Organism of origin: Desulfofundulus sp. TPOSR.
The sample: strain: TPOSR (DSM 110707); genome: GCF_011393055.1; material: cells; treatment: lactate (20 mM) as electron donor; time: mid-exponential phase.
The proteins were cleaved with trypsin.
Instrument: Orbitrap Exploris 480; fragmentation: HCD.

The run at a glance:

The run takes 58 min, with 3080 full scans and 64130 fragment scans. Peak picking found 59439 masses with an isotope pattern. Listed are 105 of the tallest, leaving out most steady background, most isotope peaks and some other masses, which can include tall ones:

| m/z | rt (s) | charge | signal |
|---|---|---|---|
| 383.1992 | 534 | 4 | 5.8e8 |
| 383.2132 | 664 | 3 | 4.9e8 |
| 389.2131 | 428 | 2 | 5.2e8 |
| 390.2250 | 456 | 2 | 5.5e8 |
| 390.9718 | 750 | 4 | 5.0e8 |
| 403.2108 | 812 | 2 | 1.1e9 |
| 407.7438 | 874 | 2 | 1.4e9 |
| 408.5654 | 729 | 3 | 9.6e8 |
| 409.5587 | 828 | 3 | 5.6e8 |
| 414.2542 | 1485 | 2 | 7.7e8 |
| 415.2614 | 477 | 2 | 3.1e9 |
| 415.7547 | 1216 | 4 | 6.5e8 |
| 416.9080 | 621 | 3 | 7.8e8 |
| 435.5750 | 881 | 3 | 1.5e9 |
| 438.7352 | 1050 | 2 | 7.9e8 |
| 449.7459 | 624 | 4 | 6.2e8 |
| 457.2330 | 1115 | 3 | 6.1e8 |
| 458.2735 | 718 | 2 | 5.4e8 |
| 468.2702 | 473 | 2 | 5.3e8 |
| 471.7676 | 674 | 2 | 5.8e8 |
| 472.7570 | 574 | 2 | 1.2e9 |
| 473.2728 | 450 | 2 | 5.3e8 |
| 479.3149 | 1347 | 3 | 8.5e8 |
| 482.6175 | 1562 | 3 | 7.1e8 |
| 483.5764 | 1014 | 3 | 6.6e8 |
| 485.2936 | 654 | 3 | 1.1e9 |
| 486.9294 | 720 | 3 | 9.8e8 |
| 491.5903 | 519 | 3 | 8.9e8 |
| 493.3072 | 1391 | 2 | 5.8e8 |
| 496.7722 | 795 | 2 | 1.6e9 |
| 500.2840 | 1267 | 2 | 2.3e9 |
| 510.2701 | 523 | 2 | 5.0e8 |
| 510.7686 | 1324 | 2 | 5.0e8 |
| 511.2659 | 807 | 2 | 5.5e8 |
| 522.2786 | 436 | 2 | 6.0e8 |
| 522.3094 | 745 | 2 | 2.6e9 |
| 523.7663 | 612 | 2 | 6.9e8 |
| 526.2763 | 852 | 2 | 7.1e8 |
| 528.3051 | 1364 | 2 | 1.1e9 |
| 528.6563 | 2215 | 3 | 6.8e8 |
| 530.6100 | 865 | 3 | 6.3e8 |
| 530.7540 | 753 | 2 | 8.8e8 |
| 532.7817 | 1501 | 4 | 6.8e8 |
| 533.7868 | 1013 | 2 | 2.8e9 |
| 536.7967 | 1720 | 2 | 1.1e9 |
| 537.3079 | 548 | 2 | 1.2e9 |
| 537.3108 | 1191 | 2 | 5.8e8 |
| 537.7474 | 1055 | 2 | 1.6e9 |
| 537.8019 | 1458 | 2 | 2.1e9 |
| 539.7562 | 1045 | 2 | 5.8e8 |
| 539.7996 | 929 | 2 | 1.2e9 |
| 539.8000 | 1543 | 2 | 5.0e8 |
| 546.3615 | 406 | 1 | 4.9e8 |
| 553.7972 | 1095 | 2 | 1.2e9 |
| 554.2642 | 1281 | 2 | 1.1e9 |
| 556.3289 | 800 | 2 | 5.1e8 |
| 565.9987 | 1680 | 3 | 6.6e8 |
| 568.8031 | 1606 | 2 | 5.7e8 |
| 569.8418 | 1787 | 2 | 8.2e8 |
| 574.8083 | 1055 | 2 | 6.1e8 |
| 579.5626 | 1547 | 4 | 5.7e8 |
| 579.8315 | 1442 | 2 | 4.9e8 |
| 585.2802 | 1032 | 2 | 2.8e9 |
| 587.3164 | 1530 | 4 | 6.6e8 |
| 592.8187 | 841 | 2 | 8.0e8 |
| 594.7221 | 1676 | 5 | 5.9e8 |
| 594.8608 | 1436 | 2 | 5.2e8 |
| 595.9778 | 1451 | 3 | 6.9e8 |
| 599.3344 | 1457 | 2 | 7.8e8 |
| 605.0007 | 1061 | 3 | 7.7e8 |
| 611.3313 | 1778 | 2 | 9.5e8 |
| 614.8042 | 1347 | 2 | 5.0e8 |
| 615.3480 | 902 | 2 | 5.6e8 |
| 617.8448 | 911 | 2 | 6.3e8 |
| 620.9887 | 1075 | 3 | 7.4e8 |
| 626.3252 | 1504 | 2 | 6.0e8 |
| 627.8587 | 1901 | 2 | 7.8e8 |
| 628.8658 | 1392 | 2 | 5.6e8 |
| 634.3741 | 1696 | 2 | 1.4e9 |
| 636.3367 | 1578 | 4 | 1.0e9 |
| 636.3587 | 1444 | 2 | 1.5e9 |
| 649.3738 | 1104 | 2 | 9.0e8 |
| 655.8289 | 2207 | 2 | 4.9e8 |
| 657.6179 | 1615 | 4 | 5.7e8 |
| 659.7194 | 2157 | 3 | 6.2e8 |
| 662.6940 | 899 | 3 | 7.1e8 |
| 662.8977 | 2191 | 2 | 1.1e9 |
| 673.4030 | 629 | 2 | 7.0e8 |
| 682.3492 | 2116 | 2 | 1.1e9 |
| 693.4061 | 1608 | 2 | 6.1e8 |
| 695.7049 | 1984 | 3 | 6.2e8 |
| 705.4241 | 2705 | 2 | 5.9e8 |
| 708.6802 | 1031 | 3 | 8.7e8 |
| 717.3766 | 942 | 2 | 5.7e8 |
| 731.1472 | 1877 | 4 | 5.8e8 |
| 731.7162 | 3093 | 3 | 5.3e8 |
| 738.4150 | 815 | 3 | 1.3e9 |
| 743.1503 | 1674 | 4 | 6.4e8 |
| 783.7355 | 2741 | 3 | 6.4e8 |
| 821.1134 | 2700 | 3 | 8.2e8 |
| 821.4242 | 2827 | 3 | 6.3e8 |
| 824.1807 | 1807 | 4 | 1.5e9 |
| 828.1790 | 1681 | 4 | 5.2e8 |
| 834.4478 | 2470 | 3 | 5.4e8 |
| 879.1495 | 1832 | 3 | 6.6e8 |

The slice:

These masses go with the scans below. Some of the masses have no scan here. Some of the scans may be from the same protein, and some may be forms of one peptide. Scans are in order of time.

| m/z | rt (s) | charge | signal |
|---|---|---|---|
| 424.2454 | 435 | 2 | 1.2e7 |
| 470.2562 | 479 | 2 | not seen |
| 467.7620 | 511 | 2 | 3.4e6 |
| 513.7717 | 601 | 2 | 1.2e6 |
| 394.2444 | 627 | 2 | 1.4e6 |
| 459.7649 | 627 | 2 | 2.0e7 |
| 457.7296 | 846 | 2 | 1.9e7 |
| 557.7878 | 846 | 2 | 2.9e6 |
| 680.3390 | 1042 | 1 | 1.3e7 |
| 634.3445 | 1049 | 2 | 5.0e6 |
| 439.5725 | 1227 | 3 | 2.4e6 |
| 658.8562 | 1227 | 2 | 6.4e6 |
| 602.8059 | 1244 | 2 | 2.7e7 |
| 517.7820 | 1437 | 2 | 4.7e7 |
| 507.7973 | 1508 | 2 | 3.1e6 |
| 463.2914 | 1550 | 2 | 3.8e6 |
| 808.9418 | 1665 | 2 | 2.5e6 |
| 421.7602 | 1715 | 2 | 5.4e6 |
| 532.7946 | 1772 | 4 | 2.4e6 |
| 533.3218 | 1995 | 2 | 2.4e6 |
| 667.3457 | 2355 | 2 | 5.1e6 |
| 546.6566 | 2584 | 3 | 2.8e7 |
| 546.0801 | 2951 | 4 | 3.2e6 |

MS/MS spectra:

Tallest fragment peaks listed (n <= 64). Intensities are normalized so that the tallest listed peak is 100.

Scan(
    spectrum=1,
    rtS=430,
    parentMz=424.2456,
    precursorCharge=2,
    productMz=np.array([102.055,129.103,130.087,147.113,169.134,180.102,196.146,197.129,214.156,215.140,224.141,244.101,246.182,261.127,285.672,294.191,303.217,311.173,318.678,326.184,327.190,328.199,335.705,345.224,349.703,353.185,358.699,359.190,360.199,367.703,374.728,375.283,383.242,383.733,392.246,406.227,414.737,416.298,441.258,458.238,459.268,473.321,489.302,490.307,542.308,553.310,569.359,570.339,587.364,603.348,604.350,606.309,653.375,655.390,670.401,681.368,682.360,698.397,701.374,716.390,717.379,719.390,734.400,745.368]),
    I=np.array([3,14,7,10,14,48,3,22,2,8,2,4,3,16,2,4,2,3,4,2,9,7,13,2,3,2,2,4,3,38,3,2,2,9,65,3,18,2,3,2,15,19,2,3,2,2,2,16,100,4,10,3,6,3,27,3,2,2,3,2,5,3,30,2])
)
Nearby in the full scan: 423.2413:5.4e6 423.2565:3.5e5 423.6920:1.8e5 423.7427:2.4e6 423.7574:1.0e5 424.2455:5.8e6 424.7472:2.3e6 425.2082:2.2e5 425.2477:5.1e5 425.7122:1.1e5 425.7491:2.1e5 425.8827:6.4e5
Likeliest peptide: LM(ox)NGLRK (99%)
Annotation: 129.103 -> y1-H2O; 130.087 -> y1-NH3; 147.113 -> y1; 197.129 -> b2-CH4SO; 261.127 -> b2; 285.672 -> y5-NH3++; 303.217 -> y2; 311.173 -> b3-CH4SO; 335.705 -> y6-CH4SO++; 359.190 -> y6-NH3++; 367.703 -> y6++; 392.246 -> precursor-CH4SO++; 416.298 -> y3; 441.258 -> internal NGLR; 473.321 -> y4; 570.339 -> y5-NH3; 587.364 -> y5; 670.401 -> y6-CH4SO; 701.374 -> b6; 717.379 -> y6-NH3; 734.400 -> y6

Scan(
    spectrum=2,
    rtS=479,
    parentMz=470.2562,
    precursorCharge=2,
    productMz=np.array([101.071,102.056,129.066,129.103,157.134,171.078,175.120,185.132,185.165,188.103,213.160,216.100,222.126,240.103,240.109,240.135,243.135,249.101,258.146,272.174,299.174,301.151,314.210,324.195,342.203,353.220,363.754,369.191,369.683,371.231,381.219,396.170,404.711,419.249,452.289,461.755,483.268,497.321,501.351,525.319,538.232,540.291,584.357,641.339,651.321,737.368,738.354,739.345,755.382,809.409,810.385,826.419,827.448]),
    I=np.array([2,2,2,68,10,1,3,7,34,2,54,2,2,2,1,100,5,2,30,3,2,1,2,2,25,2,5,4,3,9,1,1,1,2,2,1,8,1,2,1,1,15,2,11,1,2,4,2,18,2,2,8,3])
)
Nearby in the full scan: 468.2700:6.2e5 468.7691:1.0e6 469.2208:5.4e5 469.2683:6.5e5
Likeliest peptide: LANTGPNPR (99%)
Annotation: 157.134 -> a2; 175.120 -> y1; 185.132 -> b2; 272.174 -> y2; 299.174 -> b3; 369.191 -> y3-NH3; 369.683 -> y7-NH3++; 404.711 -> y8-H2O++; 483.268 -> y4; 540.291 -> y5; 641.339 -> y6; 651.321 -> b7-NH3; 737.368 -> y7-H2O; 738.354 -> y7-NH3; 755.382 -> y7; 826.419 -> y8

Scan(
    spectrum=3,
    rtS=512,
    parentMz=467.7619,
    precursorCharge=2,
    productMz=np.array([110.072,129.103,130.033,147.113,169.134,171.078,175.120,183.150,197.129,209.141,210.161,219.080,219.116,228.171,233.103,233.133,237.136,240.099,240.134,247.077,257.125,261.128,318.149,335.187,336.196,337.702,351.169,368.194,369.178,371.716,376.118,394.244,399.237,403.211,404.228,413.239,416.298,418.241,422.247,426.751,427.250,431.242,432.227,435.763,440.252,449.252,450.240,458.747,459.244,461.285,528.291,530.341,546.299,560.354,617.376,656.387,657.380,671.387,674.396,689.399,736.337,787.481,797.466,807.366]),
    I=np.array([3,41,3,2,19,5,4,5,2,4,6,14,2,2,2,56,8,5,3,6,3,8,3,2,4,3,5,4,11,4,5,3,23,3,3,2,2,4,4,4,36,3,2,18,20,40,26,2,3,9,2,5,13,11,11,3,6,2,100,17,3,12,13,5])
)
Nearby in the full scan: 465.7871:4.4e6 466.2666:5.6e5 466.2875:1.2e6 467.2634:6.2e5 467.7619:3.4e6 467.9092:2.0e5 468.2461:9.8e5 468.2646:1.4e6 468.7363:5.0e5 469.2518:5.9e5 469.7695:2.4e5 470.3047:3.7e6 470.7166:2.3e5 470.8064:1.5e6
Likeliest peptide: M(ox)IGSNIRK (99%)
Annotation: 129.103 -> y1-H2O; 147.113 -> y1; 197.129 -> b2-CH4SO; 233.133 -> a2; 261.128 -> b2; 318.149 -> b3; 337.702 -> y6++; 394.244 -> y7++; 416.298 -> y3; 435.763 -> precursor-CH4SO++; 459.244 -> precursor-NH3++; 530.341 -> y4; 617.376 -> y5; 656.387 -> y6-H2O; 674.396 -> y6; 787.481 -> y7

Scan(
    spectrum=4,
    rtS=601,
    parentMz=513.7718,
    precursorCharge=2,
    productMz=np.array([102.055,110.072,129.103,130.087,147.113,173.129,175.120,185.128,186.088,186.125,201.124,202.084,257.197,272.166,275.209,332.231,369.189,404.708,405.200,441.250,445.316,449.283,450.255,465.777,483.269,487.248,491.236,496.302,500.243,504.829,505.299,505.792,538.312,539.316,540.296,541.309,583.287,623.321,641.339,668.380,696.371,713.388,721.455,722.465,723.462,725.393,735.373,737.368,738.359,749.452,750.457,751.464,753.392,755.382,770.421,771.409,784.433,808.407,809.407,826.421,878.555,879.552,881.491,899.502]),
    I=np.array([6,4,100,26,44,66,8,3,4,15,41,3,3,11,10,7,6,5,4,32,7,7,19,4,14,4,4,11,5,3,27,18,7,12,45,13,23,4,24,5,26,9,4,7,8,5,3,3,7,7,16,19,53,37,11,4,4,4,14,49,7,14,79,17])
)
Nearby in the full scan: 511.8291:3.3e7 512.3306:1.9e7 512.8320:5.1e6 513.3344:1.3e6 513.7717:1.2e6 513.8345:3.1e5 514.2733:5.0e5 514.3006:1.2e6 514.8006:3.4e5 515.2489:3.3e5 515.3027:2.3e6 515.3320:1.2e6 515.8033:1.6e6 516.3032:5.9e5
Compared with scan 2, the neutral mass is about 87.03 Da heavier. The peaks in common include that scan's y1, y2, y4, y5, y6 and y8.
Likeliest peptide: SLANTGPNPR (99%)
Annotation: 173.129 -> a2; 175.120 -> y1; 201.124 -> b2; 272.166 -> y2; 369.189 -> y3-NH3; 404.708 -> y8-H2O++; 405.200 -> y8-NH3++; 483.269 -> y4; 487.248 -> b5; 540.296 -> y5; 623.321 -> b7-H2O; 641.339 -> y6; 737.368 -> b8-H2O; 738.359 -> y7-NH3; 755.382 -> b8; 808.407 -> y8-H2O; 826.421 -> y8

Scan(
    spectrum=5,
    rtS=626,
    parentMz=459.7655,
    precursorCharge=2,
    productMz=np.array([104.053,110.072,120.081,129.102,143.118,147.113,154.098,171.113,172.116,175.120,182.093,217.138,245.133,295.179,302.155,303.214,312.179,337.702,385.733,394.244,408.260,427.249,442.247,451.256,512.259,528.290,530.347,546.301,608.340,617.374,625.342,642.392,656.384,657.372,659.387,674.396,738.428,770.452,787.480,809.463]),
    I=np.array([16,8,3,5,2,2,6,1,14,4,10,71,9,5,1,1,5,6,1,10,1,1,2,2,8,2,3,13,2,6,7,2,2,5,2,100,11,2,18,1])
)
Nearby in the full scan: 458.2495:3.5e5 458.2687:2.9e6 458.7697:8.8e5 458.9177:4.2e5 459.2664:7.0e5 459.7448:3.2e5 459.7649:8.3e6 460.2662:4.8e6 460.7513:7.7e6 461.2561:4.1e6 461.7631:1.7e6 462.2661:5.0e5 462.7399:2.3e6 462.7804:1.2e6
Compared with scan 3, the neutral mass is about 15.99 Da lighter. Recurring here: scan 3's y1, y4, y5, y6, y6++, y7 and y7++. Moved by the same mass: that scan's b2 to 245.133, b3 to 302.155.
Likeliest peptide: MIGSNIRK (99%)
Annotation: 104.053 -> imm. M; 129.102 -> y1-H2O; 143.118 -> internal IG-CO; 147.113 -> y1; 171.113 -> internal IG; 217.138 -> a2; 245.133 -> b2; 302.155 -> b3; 303.214 -> y2; 337.702 -> y6++; 385.733 -> y7-NH3++; 394.244 -> y7++; 451.256 -> precursor-NH3++; 530.347 -> y4; 617.374 -> y5; 656.384 -> y6-H2O; 657.372 -> y6-NH3; 674.396 -> y6; 770.452 -> y7-NH3; 787.480 -> y7

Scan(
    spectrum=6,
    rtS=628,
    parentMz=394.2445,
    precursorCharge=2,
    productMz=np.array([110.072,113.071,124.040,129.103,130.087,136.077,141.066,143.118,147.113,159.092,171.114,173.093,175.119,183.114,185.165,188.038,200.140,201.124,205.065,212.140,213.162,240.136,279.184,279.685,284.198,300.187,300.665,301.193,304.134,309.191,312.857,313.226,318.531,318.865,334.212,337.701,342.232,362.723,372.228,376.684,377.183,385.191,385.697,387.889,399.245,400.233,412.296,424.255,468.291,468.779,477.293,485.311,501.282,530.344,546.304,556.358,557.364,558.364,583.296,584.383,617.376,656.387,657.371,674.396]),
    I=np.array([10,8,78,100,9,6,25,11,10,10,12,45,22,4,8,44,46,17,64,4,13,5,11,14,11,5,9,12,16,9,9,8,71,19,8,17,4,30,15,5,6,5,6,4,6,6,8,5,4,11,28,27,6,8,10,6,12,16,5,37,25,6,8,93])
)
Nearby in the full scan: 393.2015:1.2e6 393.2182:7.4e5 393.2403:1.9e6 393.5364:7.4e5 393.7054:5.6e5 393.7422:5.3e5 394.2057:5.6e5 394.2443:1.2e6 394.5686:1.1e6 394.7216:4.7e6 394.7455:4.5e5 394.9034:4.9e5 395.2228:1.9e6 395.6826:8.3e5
Relative to scan 5, the neutral mass is about 131.04 Da lighter. The two peak together, so the shorter may have broken off the longer in the ion source. The peaks in common include that scan's y1, y4, y5, y6 and y6++. Shifted by that mass: that scan's b3 to 171.114 (b2 here).
Likeliest peptide: IGSNIRK (90%)
Annotation: 129.103 -> y1-H2O; 130.087 -> y1-NH3; 143.118 -> a2; 147.113 -> y1; 171.114 -> b2; 240.136 -> b3-H2O; 300.187 -> y5-H2O++; 309.191 -> y5++; 337.701 -> y6++; 530.344 -> y4; 617.376 -> y5; 656.387 -> y6-H2O; 657.371 -> y6-NH3; 674.396 -> y6

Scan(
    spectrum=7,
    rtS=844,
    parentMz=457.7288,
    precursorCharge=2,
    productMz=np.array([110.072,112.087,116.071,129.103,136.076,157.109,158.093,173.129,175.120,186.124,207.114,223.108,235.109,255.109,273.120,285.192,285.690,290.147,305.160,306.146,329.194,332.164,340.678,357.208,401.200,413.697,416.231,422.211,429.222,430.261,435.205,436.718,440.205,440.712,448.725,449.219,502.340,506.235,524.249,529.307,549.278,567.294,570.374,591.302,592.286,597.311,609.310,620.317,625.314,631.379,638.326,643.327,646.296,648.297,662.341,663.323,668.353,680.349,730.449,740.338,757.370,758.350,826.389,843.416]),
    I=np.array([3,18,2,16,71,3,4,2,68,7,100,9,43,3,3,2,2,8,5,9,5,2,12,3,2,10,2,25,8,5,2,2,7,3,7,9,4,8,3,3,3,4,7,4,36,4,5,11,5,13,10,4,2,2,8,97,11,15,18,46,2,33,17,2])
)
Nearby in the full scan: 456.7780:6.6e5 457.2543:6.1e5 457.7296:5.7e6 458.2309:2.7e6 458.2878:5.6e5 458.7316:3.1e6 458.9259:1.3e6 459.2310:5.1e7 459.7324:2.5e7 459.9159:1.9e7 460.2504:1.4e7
Likeliest peptide: AYAYRDR (95%)
Annotation: 112.087 -> imm. R-NH3; 136.076 -> imm. Y; 157.109 -> y1-H2O; 158.093 -> y1-NH3; 175.120 -> y1; 207.114 -> a2; 235.109 -> b2; 273.120 -> y2-NH3; 290.147 -> y2; 305.160 -> y4++; 306.146 -> b3; 332.164 -> y5-NH3++; 340.678 -> y5++; 413.697 -> y6-NH3++; 422.211 -> y6++; 429.222 -> y3-NH3; 448.725 -> precursor-H2O++; 449.219 -> precursor-NH3++; 506.235 -> internal AYRD; 591.302 -> y4-H2O; 592.286 -> y4-NH3; 609.310 -> y4; 625.314 -> b5; 662.341 -> y5-H2O; 663.323 -> y5-NH3; 680.349 -> y5; 740.338 -> b6; 826.389 -> y6-NH3; 843.416 -> y6

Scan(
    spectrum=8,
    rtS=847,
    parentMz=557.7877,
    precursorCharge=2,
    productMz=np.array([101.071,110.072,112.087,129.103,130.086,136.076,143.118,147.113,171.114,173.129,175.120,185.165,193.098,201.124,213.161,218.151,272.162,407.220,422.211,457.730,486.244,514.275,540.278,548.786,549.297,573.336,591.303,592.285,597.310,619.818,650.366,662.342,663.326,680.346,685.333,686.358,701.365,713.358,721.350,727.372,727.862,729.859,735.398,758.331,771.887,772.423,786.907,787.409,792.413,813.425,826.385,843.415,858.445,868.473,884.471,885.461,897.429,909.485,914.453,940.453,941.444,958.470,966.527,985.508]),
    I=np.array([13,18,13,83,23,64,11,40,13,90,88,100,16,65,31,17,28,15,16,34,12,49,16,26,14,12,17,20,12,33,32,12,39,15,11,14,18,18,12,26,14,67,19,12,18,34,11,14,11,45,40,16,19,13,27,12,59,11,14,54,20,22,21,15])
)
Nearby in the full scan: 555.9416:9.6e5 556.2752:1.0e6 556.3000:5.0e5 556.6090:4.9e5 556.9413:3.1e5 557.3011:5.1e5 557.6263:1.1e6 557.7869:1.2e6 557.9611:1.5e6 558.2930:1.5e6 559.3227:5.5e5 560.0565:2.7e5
Against scan 7, the neutral mass is about 200.12 Da heavier. The two peak together, so the shorter may have broken off the longer in the ion source. Shared peaks include that scan's y1, y5, y6 and y6++. Shifted by that mass: that scan's b6 to 940.453 (b8 here).
Likeliest peptide: SLAYAYRDR (99%)
Annotation: 112.087 -> imm. R-NH3; 136.076 -> imm. Y; 173.129 -> a2; 175.120 -> y1; 201.124 -> b2; 272.162 -> b3; 422.211 -> y6++; 457.730 -> y7++; 514.275 -> y8++; 548.786 -> precursor-H2O++; 591.303 -> y4-H2O; 592.285 -> y4-NH3; 662.342 -> y5-H2O; 663.326 -> y5-NH3; 680.346 -> y5; 826.385 -> y6-NH3; 843.415 -> y6; 897.429 -> y7-NH3; 914.453 -> y7; 940.453 -> b8

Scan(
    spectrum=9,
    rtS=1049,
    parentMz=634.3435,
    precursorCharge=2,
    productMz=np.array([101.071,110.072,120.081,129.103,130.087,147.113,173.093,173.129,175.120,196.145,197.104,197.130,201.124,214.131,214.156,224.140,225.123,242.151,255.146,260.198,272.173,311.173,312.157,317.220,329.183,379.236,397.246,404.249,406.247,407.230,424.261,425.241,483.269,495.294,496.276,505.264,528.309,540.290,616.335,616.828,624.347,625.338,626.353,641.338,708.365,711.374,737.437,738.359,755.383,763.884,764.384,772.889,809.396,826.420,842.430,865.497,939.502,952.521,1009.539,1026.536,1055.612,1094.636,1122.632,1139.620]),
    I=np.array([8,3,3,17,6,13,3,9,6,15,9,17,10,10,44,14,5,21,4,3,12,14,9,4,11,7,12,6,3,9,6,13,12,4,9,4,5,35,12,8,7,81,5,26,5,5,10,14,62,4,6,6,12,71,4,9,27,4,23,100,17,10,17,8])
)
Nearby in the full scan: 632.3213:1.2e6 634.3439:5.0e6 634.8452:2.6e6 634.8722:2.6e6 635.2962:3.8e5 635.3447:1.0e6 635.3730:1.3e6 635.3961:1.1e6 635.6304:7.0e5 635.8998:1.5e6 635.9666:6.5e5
Relative to scan 4, the neutral mass is about 241.14 Da heavier. Shared peaks include that scan's y1, y2, y4, y5, y6 and y8.
Likeliest peptide: QLSLANTGPNPR (99%)
Annotation: 101.071 -> a1; 173.129 -> internal LS-CO; 175.120 -> y1; 201.124 -> internal LS; 214.156 -> a2; 224.140 -> b2-H2O; 225.123 -> b2-NH3; 242.151 -> b2; 255.146 -> y2-NH3; 272.173 -> y2; 311.173 -> b3-H2O; 312.157 -> b3-NH3; 329.183 -> b3; 424.261 -> b4-H2O; 425.241 -> b4-NH3; 483.269 -> y4; 495.294 -> b5-H2O; 496.276 -> b5-NH3; 505.264 -> y10-NH3++; 540.290 -> y5; 625.338 -> precursor-H2O++; 641.338 -> y6; 711.374 -> b7-NH3; 738.359 -> y7-NH3; 755.383 -> y7; 809.396 -> y8-NH3; 826.420 -> y8; 939.502 -> y9; 1026.536 -> y10; 1139.620 -> y11

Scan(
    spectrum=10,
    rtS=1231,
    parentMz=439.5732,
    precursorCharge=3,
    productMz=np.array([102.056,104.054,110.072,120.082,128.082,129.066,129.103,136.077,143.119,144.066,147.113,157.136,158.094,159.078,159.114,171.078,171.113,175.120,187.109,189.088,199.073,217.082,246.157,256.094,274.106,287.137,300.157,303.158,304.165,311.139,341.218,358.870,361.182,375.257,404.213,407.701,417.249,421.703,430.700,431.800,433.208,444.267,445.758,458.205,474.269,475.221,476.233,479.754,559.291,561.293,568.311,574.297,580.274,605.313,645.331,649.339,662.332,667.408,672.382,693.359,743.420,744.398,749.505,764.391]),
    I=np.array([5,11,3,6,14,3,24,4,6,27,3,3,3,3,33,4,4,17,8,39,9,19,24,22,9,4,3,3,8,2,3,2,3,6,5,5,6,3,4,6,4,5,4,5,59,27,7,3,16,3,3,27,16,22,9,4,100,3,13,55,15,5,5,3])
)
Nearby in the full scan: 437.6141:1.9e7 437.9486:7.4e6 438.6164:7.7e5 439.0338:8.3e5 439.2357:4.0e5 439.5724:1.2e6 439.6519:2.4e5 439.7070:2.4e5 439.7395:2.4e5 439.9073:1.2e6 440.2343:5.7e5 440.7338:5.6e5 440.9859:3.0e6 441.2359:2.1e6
Likeliest peptide: KMLADLAVNDAR (99%)
Annotation: 104.054 -> imm. M; 158.094 -> y1-NH3; 175.120 -> y1; 246.157 -> y2; 300.157 -> internal LAD; 361.182 -> y3; 444.267 -> b4; 458.205 -> y4-NH3; 475.221 -> y4; 559.291 -> b5; 574.297 -> y5; 645.331 -> y6; 672.382 -> b6; 743.420 -> b7

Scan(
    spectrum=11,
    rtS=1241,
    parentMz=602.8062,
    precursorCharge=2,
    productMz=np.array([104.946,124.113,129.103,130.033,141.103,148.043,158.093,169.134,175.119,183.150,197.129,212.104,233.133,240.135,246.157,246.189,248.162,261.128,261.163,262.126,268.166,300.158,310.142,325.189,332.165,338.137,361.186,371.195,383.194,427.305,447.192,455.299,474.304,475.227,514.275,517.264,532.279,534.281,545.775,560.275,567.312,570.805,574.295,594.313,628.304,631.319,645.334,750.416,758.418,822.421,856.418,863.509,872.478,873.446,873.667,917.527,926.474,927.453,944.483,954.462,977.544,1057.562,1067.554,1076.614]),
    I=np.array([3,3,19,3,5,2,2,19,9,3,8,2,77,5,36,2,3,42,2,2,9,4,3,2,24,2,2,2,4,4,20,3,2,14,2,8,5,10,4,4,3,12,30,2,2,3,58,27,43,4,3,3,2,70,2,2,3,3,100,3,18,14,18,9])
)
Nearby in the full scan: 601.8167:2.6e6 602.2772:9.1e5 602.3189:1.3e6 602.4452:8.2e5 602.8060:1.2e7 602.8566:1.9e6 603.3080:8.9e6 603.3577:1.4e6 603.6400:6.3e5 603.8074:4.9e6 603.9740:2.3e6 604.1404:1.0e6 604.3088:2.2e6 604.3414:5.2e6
Against scan 10, this peptide measures about 112.10 Da lighter. The peaks in common include scan 10's y1, y2, y3, y4, y5 and y6. Moved by the same mass: that scan's b4 to 332.165 (b3 here), b5 to 447.192 (b4 here), b6 to 560.275 (b5 here), b7 to 631.319 (b6 here).
Likeliest peptide: M(ox)LADLAVNDAR (99%)
Annotation: 158.093 -> y1-NH3; 175.119 -> y1; 197.129 -> b2-CH4SO; 233.133 -> a2; 246.157 -> y2; 261.128 -> b2; 268.166 -> b3-CH4SO; 300.158 -> internal LAD; 332.165 -> b3; 361.186 -> y3; 371.195 -> y7-NH3++; 383.194 -> b4-CH4SO; 447.192 -> b4; 475.227 -> y4; 532.279 -> a5; 560.275 -> b5; 567.312 -> b6-CH4SO; 570.805 -> precursor-CH4SO++; 574.295 -> y5; 628.304 -> y6-NH3; 631.319 -> b6; 645.334 -> y6; 758.418 -> y7; 856.418 -> y8-NH3; 873.446 -> y8; 926.474 -> y9-H2O; 927.453 -> y9-NH3; 944.483 -> y9; 1057.562 -> y10

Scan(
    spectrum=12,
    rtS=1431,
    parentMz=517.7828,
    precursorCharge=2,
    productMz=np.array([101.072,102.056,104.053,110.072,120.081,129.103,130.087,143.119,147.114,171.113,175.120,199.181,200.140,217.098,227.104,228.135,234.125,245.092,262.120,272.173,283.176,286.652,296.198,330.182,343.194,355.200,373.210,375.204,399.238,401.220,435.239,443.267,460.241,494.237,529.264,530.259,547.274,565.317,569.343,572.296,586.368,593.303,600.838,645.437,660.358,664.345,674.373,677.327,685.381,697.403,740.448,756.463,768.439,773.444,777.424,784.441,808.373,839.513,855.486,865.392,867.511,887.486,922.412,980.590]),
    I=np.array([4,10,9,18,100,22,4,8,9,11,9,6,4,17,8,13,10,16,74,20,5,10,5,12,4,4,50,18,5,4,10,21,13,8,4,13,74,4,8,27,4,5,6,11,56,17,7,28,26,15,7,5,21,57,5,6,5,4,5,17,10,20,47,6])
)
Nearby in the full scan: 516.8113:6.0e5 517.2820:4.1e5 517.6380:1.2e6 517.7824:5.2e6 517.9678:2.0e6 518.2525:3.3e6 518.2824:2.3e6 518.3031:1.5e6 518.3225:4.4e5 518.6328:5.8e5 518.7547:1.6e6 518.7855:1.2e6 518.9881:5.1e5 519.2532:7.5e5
Likeliest peptide: FNLISSPEK (99%)
Annotation: 102.056 -> imm. E; 120.081 -> imm. F; 129.103 -> y1-H2O; 130.087 -> y1-NH3; 147.114 -> y1; 200.140 -> internal NL-CO; 227.104 -> internal PE; 228.135 -> internal NL; 234.125 -> a2; 245.092 -> b2-NH3; 262.120 -> b2; 355.200 -> y3-H2O; 373.210 -> y3; 375.204 -> b3; 435.239 -> y8-H2O++; 460.241 -> y4; 529.264 -> y5-H2O; 547.274 -> y5; 660.358 -> y6; 773.444 -> y7; 887.486 -> y8
Apparently also in the isolation window: RLEIGQAVLHYPR, 3+, precursor 517.97. Ions: 175.120 -> y1; 272.173 -> y2; 399.238 -> b3; 569.343 -> b5; 572.296 -> y4; 685.381 -> y5; 697.403 -> b6; 768.439 -> b7; 855.486 -> y7; 867.511 -> b8; 980.590 -> b9

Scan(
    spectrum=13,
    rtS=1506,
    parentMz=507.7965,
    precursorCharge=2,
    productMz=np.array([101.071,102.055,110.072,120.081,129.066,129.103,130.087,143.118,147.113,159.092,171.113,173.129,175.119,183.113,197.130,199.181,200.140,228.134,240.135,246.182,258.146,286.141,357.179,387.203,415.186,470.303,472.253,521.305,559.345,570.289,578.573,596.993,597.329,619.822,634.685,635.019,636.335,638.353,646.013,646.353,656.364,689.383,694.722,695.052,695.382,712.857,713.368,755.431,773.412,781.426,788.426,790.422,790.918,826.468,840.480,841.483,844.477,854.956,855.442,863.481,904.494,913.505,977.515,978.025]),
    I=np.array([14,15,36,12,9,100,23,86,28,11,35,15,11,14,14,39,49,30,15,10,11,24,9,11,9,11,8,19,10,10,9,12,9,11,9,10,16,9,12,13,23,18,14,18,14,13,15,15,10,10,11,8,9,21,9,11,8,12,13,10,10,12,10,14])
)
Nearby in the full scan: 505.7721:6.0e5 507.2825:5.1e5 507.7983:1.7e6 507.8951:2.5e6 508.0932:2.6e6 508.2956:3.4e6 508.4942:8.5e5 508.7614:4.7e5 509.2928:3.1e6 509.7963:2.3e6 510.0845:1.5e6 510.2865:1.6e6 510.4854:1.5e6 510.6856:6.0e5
Likeliest peptide: AVDAVEKLVA (70%); alternatively none of these (30%)
Annotation: 102.055 -> imm. E; 143.118 -> a2; 171.113 -> b2; 258.146 -> a3; 286.141 -> b3; 357.179 -> b4; 559.345 -> y5; 826.468 -> b8; 844.477 -> y8

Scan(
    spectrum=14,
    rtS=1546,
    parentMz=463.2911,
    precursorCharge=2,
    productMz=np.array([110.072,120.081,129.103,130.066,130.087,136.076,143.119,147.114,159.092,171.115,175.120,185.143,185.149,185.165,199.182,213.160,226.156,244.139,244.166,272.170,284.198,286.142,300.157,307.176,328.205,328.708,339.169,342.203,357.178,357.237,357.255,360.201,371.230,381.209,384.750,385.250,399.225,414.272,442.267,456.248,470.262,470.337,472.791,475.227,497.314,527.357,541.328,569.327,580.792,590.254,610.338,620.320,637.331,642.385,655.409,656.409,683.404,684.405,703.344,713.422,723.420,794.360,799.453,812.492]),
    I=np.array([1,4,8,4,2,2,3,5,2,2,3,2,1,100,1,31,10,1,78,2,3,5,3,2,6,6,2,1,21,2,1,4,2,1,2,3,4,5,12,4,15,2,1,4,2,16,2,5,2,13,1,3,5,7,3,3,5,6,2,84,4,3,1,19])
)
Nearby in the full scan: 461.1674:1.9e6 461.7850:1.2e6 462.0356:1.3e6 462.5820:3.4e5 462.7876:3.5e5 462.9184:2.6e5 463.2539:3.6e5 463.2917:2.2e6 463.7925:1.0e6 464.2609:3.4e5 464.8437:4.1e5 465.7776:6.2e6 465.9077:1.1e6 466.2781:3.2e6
Likeliest peptide: LVADLGIPK (99%)
Annotation: 129.103 -> y1-H2O; 130.087 -> y1-NH3; 143.119 -> internal VA-CO; 147.114 -> y1; 171.115 -> internal VA; 185.165 -> a2; 213.160 -> b2; 226.156 -> y2-H2O; 244.166 -> y2; 284.198 -> b3; 286.142 -> internal VAD; 300.157 -> internal ADL; 357.178 -> internal ADLG; 371.230 -> a4; 399.225 -> b4; 414.272 -> y4; 527.357 -> y5; 569.327 -> b6; 642.385 -> y6; 713.422 -> y7; 812.492 -> y8
Apparently also in the isolation window: LLRNWLDDNAR, 3+, precursor 462.58. Ions: 175.120 -> y1; 360.201 -> y3; 475.227 -> y4; 590.254 -> y5; 683.404 -> b5; 703.344 -> y6

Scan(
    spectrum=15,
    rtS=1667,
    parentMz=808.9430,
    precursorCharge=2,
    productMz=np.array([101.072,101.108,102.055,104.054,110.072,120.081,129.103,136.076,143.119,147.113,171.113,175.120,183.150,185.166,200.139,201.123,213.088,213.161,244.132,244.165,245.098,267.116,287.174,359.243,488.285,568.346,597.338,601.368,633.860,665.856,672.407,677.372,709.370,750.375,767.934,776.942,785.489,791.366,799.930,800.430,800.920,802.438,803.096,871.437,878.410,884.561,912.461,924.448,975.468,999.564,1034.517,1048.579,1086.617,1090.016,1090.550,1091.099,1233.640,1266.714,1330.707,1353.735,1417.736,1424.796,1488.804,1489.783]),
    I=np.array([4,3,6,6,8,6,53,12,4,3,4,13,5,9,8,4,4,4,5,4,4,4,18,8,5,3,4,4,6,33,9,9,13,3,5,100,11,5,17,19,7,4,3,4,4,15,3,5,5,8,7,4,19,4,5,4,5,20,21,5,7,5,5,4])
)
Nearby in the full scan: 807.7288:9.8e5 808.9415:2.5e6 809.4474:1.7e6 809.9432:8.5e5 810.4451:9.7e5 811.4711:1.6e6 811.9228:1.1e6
Likeliest peptide: KASPM(ox)SDVLALEAIR (99%)
Annotation: 101.108 -> a1; 102.055 -> imm. E; 104.054 -> imm. M; 175.120 -> y1; 200.139 -> b2; 287.174 -> b3; 359.243 -> y3; 488.285 -> y4; 601.368 -> y5; 633.860 -> y12-CH4SO++; 665.856 -> y12++; 672.407 -> y6; 677.372 -> y13-CH4SO++; 709.370 -> y13++; 776.942 -> precursor-CH4SO++; 785.489 -> y7; 799.930 -> precursor-H2O++; 800.430 -> precursor-NH3++; 884.561 -> y8; 1086.617 -> y10; 1233.640 -> y11; 1266.714 -> y12-CH4SO; 1330.707 -> y12; 1353.735 -> y13-CH4SO; 1417.736 -> y13

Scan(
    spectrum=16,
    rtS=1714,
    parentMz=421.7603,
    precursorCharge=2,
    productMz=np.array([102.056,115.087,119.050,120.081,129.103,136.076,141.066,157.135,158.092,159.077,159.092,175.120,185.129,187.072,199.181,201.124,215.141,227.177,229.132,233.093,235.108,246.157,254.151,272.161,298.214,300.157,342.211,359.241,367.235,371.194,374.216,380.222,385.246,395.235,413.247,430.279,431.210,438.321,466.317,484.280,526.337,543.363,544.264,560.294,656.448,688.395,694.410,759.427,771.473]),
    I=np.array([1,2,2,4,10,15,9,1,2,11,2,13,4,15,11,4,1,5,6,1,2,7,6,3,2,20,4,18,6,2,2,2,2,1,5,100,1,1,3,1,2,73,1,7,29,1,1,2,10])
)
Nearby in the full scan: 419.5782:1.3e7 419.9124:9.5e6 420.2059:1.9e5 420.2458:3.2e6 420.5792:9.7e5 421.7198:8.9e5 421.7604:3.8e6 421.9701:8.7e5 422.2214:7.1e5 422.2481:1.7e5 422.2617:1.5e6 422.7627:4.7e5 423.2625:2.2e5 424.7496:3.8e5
Likeliest peptide: ADLLALAR (99%)
Annotation: 157.135 -> internal LA-CO; 158.092 -> y1-NH3; 159.077 -> a2; 175.120 -> y1; 185.129 -> internal LA; 187.072 -> b2; 199.181 -> internal LL-CO; 227.177 -> internal LL; 229.132 -> y2-NH3; 246.157 -> y2; 272.161 -> a3; 298.214 -> internal LLA; 300.157 -> b3; 342.211 -> y3-NH3; 359.241 -> y3; 395.235 -> b4-H2O; 430.279 -> y4; 484.280 -> b5; 526.337 -> y5-NH3; 543.363 -> y5; 656.448 -> y6; 771.473 -> y7

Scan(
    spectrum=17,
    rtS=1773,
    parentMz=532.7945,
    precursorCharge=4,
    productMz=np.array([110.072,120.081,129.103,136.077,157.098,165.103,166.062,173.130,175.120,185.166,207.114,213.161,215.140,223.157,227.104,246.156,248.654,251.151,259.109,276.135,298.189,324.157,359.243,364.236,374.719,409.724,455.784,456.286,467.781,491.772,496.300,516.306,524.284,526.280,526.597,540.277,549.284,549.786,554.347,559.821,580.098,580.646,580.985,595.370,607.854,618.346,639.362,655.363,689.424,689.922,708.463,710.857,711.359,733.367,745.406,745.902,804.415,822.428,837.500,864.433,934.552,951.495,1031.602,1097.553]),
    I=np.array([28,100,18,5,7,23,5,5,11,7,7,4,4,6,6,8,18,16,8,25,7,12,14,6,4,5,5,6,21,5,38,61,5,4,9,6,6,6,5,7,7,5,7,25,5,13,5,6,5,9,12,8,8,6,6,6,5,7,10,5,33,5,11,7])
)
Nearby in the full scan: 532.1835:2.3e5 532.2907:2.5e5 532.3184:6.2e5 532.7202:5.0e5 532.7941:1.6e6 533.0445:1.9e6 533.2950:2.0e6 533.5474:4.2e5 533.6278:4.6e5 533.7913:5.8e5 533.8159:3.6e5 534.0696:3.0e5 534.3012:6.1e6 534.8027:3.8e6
Likeliest peptide: FQIHIHSFSPPEIVHIAR (99%)
Annotation: 110.072 -> imm. H; 120.081 -> imm. F; 175.120 -> y1; 185.166 -> internal IV-CO; 213.161 -> internal IV; 223.157 -> internal IH-CO; 227.104 -> internal PE; 246.156 -> y2; 248.654 -> y4++; 251.151 -> internal IH; 259.109 -> b2-NH3; 276.135 -> b2; 298.189 -> y5++; 324.157 -> internal PPE; 359.243 -> y3; 364.236 -> internal IHI; 467.781 -> y8++; 496.300 -> y4; 516.306 -> y9++; 526.280 -> b4; 540.277 -> b9-H2O++; 549.284 -> b9++; 549.786 -> b9++ iso1; 559.821 -> y10++; 580.646 -> y15+++; 580.985 -> y15+++ iso1; 595.370 -> y5; 618.346 -> y16+++; 639.362 -> b5; 708.463 -> y6; 710.857 -> b12++; 711.359 -> b12++ iso1; 745.406 -> y13++; 745.902 -> y13++ iso1; 837.500 -> y7; 934.552 -> y8; 1031.602 -> y9; 1097.553 -> b9

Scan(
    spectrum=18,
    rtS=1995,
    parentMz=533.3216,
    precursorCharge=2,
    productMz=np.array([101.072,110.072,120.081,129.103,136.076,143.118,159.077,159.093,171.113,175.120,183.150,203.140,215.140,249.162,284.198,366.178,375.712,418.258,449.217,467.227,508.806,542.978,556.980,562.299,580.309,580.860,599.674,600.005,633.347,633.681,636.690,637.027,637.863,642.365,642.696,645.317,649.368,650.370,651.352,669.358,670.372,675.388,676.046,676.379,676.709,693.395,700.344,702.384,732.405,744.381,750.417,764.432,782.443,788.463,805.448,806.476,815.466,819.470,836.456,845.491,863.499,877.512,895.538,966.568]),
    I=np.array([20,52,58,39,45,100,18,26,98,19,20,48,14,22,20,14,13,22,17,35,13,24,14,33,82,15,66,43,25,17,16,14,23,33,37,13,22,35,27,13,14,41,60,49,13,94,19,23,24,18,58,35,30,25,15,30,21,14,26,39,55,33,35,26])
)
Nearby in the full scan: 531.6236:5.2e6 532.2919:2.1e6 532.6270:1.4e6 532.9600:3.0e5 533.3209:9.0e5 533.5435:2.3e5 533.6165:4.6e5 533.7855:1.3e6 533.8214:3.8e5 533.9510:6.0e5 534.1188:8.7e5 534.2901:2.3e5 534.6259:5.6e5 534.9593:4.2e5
Likeliest peptide: VAILDHTLLA (99%)
Annotation: 110.072 -> imm. H; 143.118 -> a2; 171.113 -> b2; 203.140 -> y2; 284.198 -> b3; 366.178 -> internal LDH; 375.712 -> b7++; 467.227 -> internal LDHT; 649.368 -> b6; 651.352 -> y6-H2O; 669.358 -> y6; 732.405 -> b7-H2O; 750.417 -> b7; 764.432 -> y7-H2O; 782.443 -> y7; 845.491 -> b8-H2O; 863.499 -> b8; 877.512 -> y8-H2O; 966.568 -> y9

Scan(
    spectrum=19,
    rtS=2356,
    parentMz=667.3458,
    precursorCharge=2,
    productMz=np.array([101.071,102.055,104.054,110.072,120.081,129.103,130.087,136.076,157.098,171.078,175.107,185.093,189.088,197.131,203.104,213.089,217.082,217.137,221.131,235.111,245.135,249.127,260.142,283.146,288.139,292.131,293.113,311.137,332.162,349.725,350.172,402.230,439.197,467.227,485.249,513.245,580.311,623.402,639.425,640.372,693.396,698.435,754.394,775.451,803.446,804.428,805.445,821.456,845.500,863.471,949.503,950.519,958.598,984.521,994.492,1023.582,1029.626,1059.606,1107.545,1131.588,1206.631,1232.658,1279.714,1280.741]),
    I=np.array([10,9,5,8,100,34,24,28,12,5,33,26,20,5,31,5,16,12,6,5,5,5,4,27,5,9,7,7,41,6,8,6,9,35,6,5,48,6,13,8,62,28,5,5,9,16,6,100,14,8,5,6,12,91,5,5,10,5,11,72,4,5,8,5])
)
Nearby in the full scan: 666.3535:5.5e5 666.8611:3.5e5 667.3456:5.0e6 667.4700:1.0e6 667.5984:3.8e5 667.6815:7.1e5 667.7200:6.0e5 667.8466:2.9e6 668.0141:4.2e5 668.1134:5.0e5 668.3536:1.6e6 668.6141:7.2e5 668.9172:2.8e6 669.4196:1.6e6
Likeliest peptide: TTFYQIIREY (99%)
Annotation: 101.071 -> imm. Q; 102.055 -> imm. E; 120.081 -> imm. F; 136.076 -> imm. Y; 175.107 -> a2; 185.093 -> b2-H2O; 203.104 -> b2; 292.131 -> internal YQ; 293.113 -> y2-H2O; 332.162 -> b3-H2O; 350.172 -> b3; 402.230 -> y6-H2O++; 439.197 -> internal FYQ; 467.227 -> y3; 580.311 -> y4; 693.396 -> y5; 803.446 -> y6-H2O; 804.428 -> y6-NH3; 821.456 -> y6; 984.521 -> y7; 1131.588 -> y8
Apparently also in the isolation window: SEEDFISYALFPQVAKR, 3+, precursor 667.35. Ions: 217.082 -> b2; 698.435 -> y6; 845.500 -> y7; 1029.626 -> y9; 1279.714 -> y11

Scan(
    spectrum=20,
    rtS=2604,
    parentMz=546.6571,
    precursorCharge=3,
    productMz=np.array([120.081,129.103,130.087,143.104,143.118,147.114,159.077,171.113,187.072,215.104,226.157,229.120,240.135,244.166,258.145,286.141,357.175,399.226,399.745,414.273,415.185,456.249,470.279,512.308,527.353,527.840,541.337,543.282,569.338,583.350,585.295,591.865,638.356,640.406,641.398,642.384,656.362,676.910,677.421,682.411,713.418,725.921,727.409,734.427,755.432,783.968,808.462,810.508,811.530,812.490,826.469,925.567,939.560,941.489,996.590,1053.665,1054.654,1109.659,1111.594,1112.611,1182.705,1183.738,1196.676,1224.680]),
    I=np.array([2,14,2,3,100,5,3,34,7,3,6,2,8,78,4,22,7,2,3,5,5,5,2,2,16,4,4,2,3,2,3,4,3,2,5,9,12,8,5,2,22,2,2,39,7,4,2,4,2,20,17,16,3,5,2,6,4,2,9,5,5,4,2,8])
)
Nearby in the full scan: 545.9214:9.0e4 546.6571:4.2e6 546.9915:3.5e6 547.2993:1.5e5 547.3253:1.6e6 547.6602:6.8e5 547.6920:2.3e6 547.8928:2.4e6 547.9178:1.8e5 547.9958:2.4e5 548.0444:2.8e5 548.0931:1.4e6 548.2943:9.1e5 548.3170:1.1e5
Against scan 14, the neutral mass is about 712.38 Da heavier. The peaks in common include scan 14's y1, y2, y4, y5, y6, y7 and y8. Moved by the same mass: that scan's b3 to 996.590 (b10 here), b4 to 1111.594 (b11 here).
Likeliest peptide: AVDAVEKLVADLGIPK (99%)
Annotation: 129.103 -> y1-H2O; 130.087 -> y1-NH3; 143.118 -> a2; 147.114 -> y1; 159.077 -> internal DA-CO; 171.113 -> b2; 187.072 -> internal DA; 215.104 -> internal VD; 226.157 -> y2-H2O; 229.120 -> internal VE; 244.166 -> y2; 258.145 -> a3; 286.141 -> b3; 357.175 -> b4; 399.226 -> internal LVAD; 414.273 -> y4; 415.185 -> internal DAVE; 456.249 -> b5; 527.353 -> y5; 583.350 -> y11-NH3++; 585.295 -> b6; 591.865 -> y11++; 641.398 -> y12++; 642.384 -> y6; 676.910 -> y13++; 713.418 -> y7; 725.921 -> y14-NH3++; 734.427 -> y14++; 783.968 -> y15++; 808.462 -> b8-H2O; 812.490 -> y8; 826.469 -> b8; 925.567 -> y9; 996.590 -> b10; 1053.665 -> y10; 1111.594 -> b11; 1182.705 -> y11; 1224.680 -> b12

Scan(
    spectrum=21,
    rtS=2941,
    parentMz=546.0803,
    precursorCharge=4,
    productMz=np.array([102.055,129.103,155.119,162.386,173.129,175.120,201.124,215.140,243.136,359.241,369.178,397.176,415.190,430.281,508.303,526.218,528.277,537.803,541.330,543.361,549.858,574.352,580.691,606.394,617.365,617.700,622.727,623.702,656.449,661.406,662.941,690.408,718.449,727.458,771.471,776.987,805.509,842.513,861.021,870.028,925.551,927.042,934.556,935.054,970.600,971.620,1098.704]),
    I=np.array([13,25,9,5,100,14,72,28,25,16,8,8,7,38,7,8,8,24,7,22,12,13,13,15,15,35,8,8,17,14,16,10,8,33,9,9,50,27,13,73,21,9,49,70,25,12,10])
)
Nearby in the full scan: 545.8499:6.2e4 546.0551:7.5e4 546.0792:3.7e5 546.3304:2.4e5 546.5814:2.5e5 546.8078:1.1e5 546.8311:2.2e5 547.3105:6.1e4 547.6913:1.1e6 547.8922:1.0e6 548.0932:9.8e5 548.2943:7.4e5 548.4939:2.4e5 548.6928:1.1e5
Compared with scan 16, the neutral mass is about 1338.79 Da heavier. The peaks in common include that scan's y1, y3, y4, y5, y6 and y7.
Likeliest peptide: LSLEEGVEILKKADLLALAR (99%)
Annotation: 102.055 -> imm. E; 173.129 -> a2; 175.120 -> y1; 201.124 -> b2; 215.140 -> internal LE-CO; 243.136 -> internal LE; 359.241 -> y3; 430.281 -> y4; 543.361 -> y5; 549.858 -> y10++; 606.394 -> y11++; 656.449 -> y6; 662.941 -> y12++; 718.449 -> y13-H2O++; 727.458 -> y13++; 771.471 -> y7; 776.987 -> y14++; 805.509 -> y15++; 842.513 -> y8; 861.021 -> y16-H2O++; 870.028 -> y16++; 925.551 -> y17-H2O++; 934.556 -> y17++; 935.054 -> y17++ iso1; 970.600 -> y9; 1098.704 -> y10

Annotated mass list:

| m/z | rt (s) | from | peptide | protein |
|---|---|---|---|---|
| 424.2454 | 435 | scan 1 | LM(ox)NGLRK | rplT |
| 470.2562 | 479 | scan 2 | LANTGPNPR | Iron-containing alcohol dehydrogenase (A0A6N7IL94) |
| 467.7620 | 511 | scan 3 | M(ox)IGSNIRK | Iron-containing alcohol dehydrogenase (A0A6N7IL94) |
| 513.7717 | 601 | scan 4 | SLANTGPNPR | Iron-containing alcohol dehydrogenase (A0A6N7IL94) |
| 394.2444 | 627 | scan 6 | IGSNIRK | Iron-containing alcohol dehydrogenase (A0A6N7IL94) |
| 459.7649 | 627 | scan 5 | MIGSNIRK | Iron-containing alcohol dehydrogenase (A0A6N7IL94) |
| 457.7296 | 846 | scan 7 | AYAYRDR | rplT |
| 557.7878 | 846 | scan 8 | SLAYAYRDR | rplT |
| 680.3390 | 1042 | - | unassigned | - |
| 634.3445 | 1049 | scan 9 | QLSLANTGPNPR | Iron-containing alcohol dehydrogenase (A0A6N7IL94) |
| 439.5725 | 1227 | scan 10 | KMLADLAVNDAR | rplT |
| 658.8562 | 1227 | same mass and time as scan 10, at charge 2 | KMLADLAVNDAR | rplT |
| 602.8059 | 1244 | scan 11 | M(ox)LADLAVNDAR | rplT |
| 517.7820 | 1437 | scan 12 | FNLISSPEK | Iron-containing alcohol dehydrogenase (A0A6N7IL94) |
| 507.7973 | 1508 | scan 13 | AVDAVEKLVA (uncertain) | Iron-containing alcohol dehydrogenase (A0A6N7IL94), if the peptide is right |
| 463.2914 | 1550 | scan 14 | LVADLGIPK | Iron-containing alcohol dehydrogenase (A0A6N7IL94) |
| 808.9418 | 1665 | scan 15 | KASPM(ox)SDVLALEAIR | Iron-containing alcohol dehydrogenase (A0A6N7IL94) |
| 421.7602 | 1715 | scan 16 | ADLLALAR | mqnC |
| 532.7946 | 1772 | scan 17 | FQIHIHSFSPPEIVHIAR | mqnC |
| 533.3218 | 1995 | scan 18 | VAILDHTLLA | Iron-containing alcohol dehydrogenase (A0A6N7IL94) |
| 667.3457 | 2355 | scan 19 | TTFYQIIREY | mqnC |
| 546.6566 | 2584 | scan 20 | AVDAVEKLVADLGIPK | Iron-containing alcohol dehydrogenase (A0A6N7IL94) |
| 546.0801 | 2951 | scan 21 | LSLEEGVEILKKADLLALAR | mqnC |

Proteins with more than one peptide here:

- Scans 1, 7, 8, 10 and 11: 5 peptides of Large ribosomal subunit protein bL20 (rplT, A0A1M6F744, Desulfofundulus thermosubterraneus). These scans cover residues 42-50, 79-85 and 93-104 of its 119 residues.
- Scans 2, 3, 4, 5, 6, 9, 12, 14, 15, 18 and 20: 10 peptides of Iron-containing alcohol dehydrogenase (GFC01_00340, A0A6N7IL94, Desulfofundulus thermobenzoicus). These scans cover residues 173-182, 208-230, 292-300, 324-339 and 356-367 of its 382 residues. Scan 13 may belong here too.
- Scans 16, 17, 19 and 21: 4 peptides of Cyclic dehypoxanthine futalosine synthase (mqnC, A0A1M6J5X2, Desulfofundulus thermosubterraneus). These scans cover residues 13-32, 128-145 and 342-351 of its 351 residues.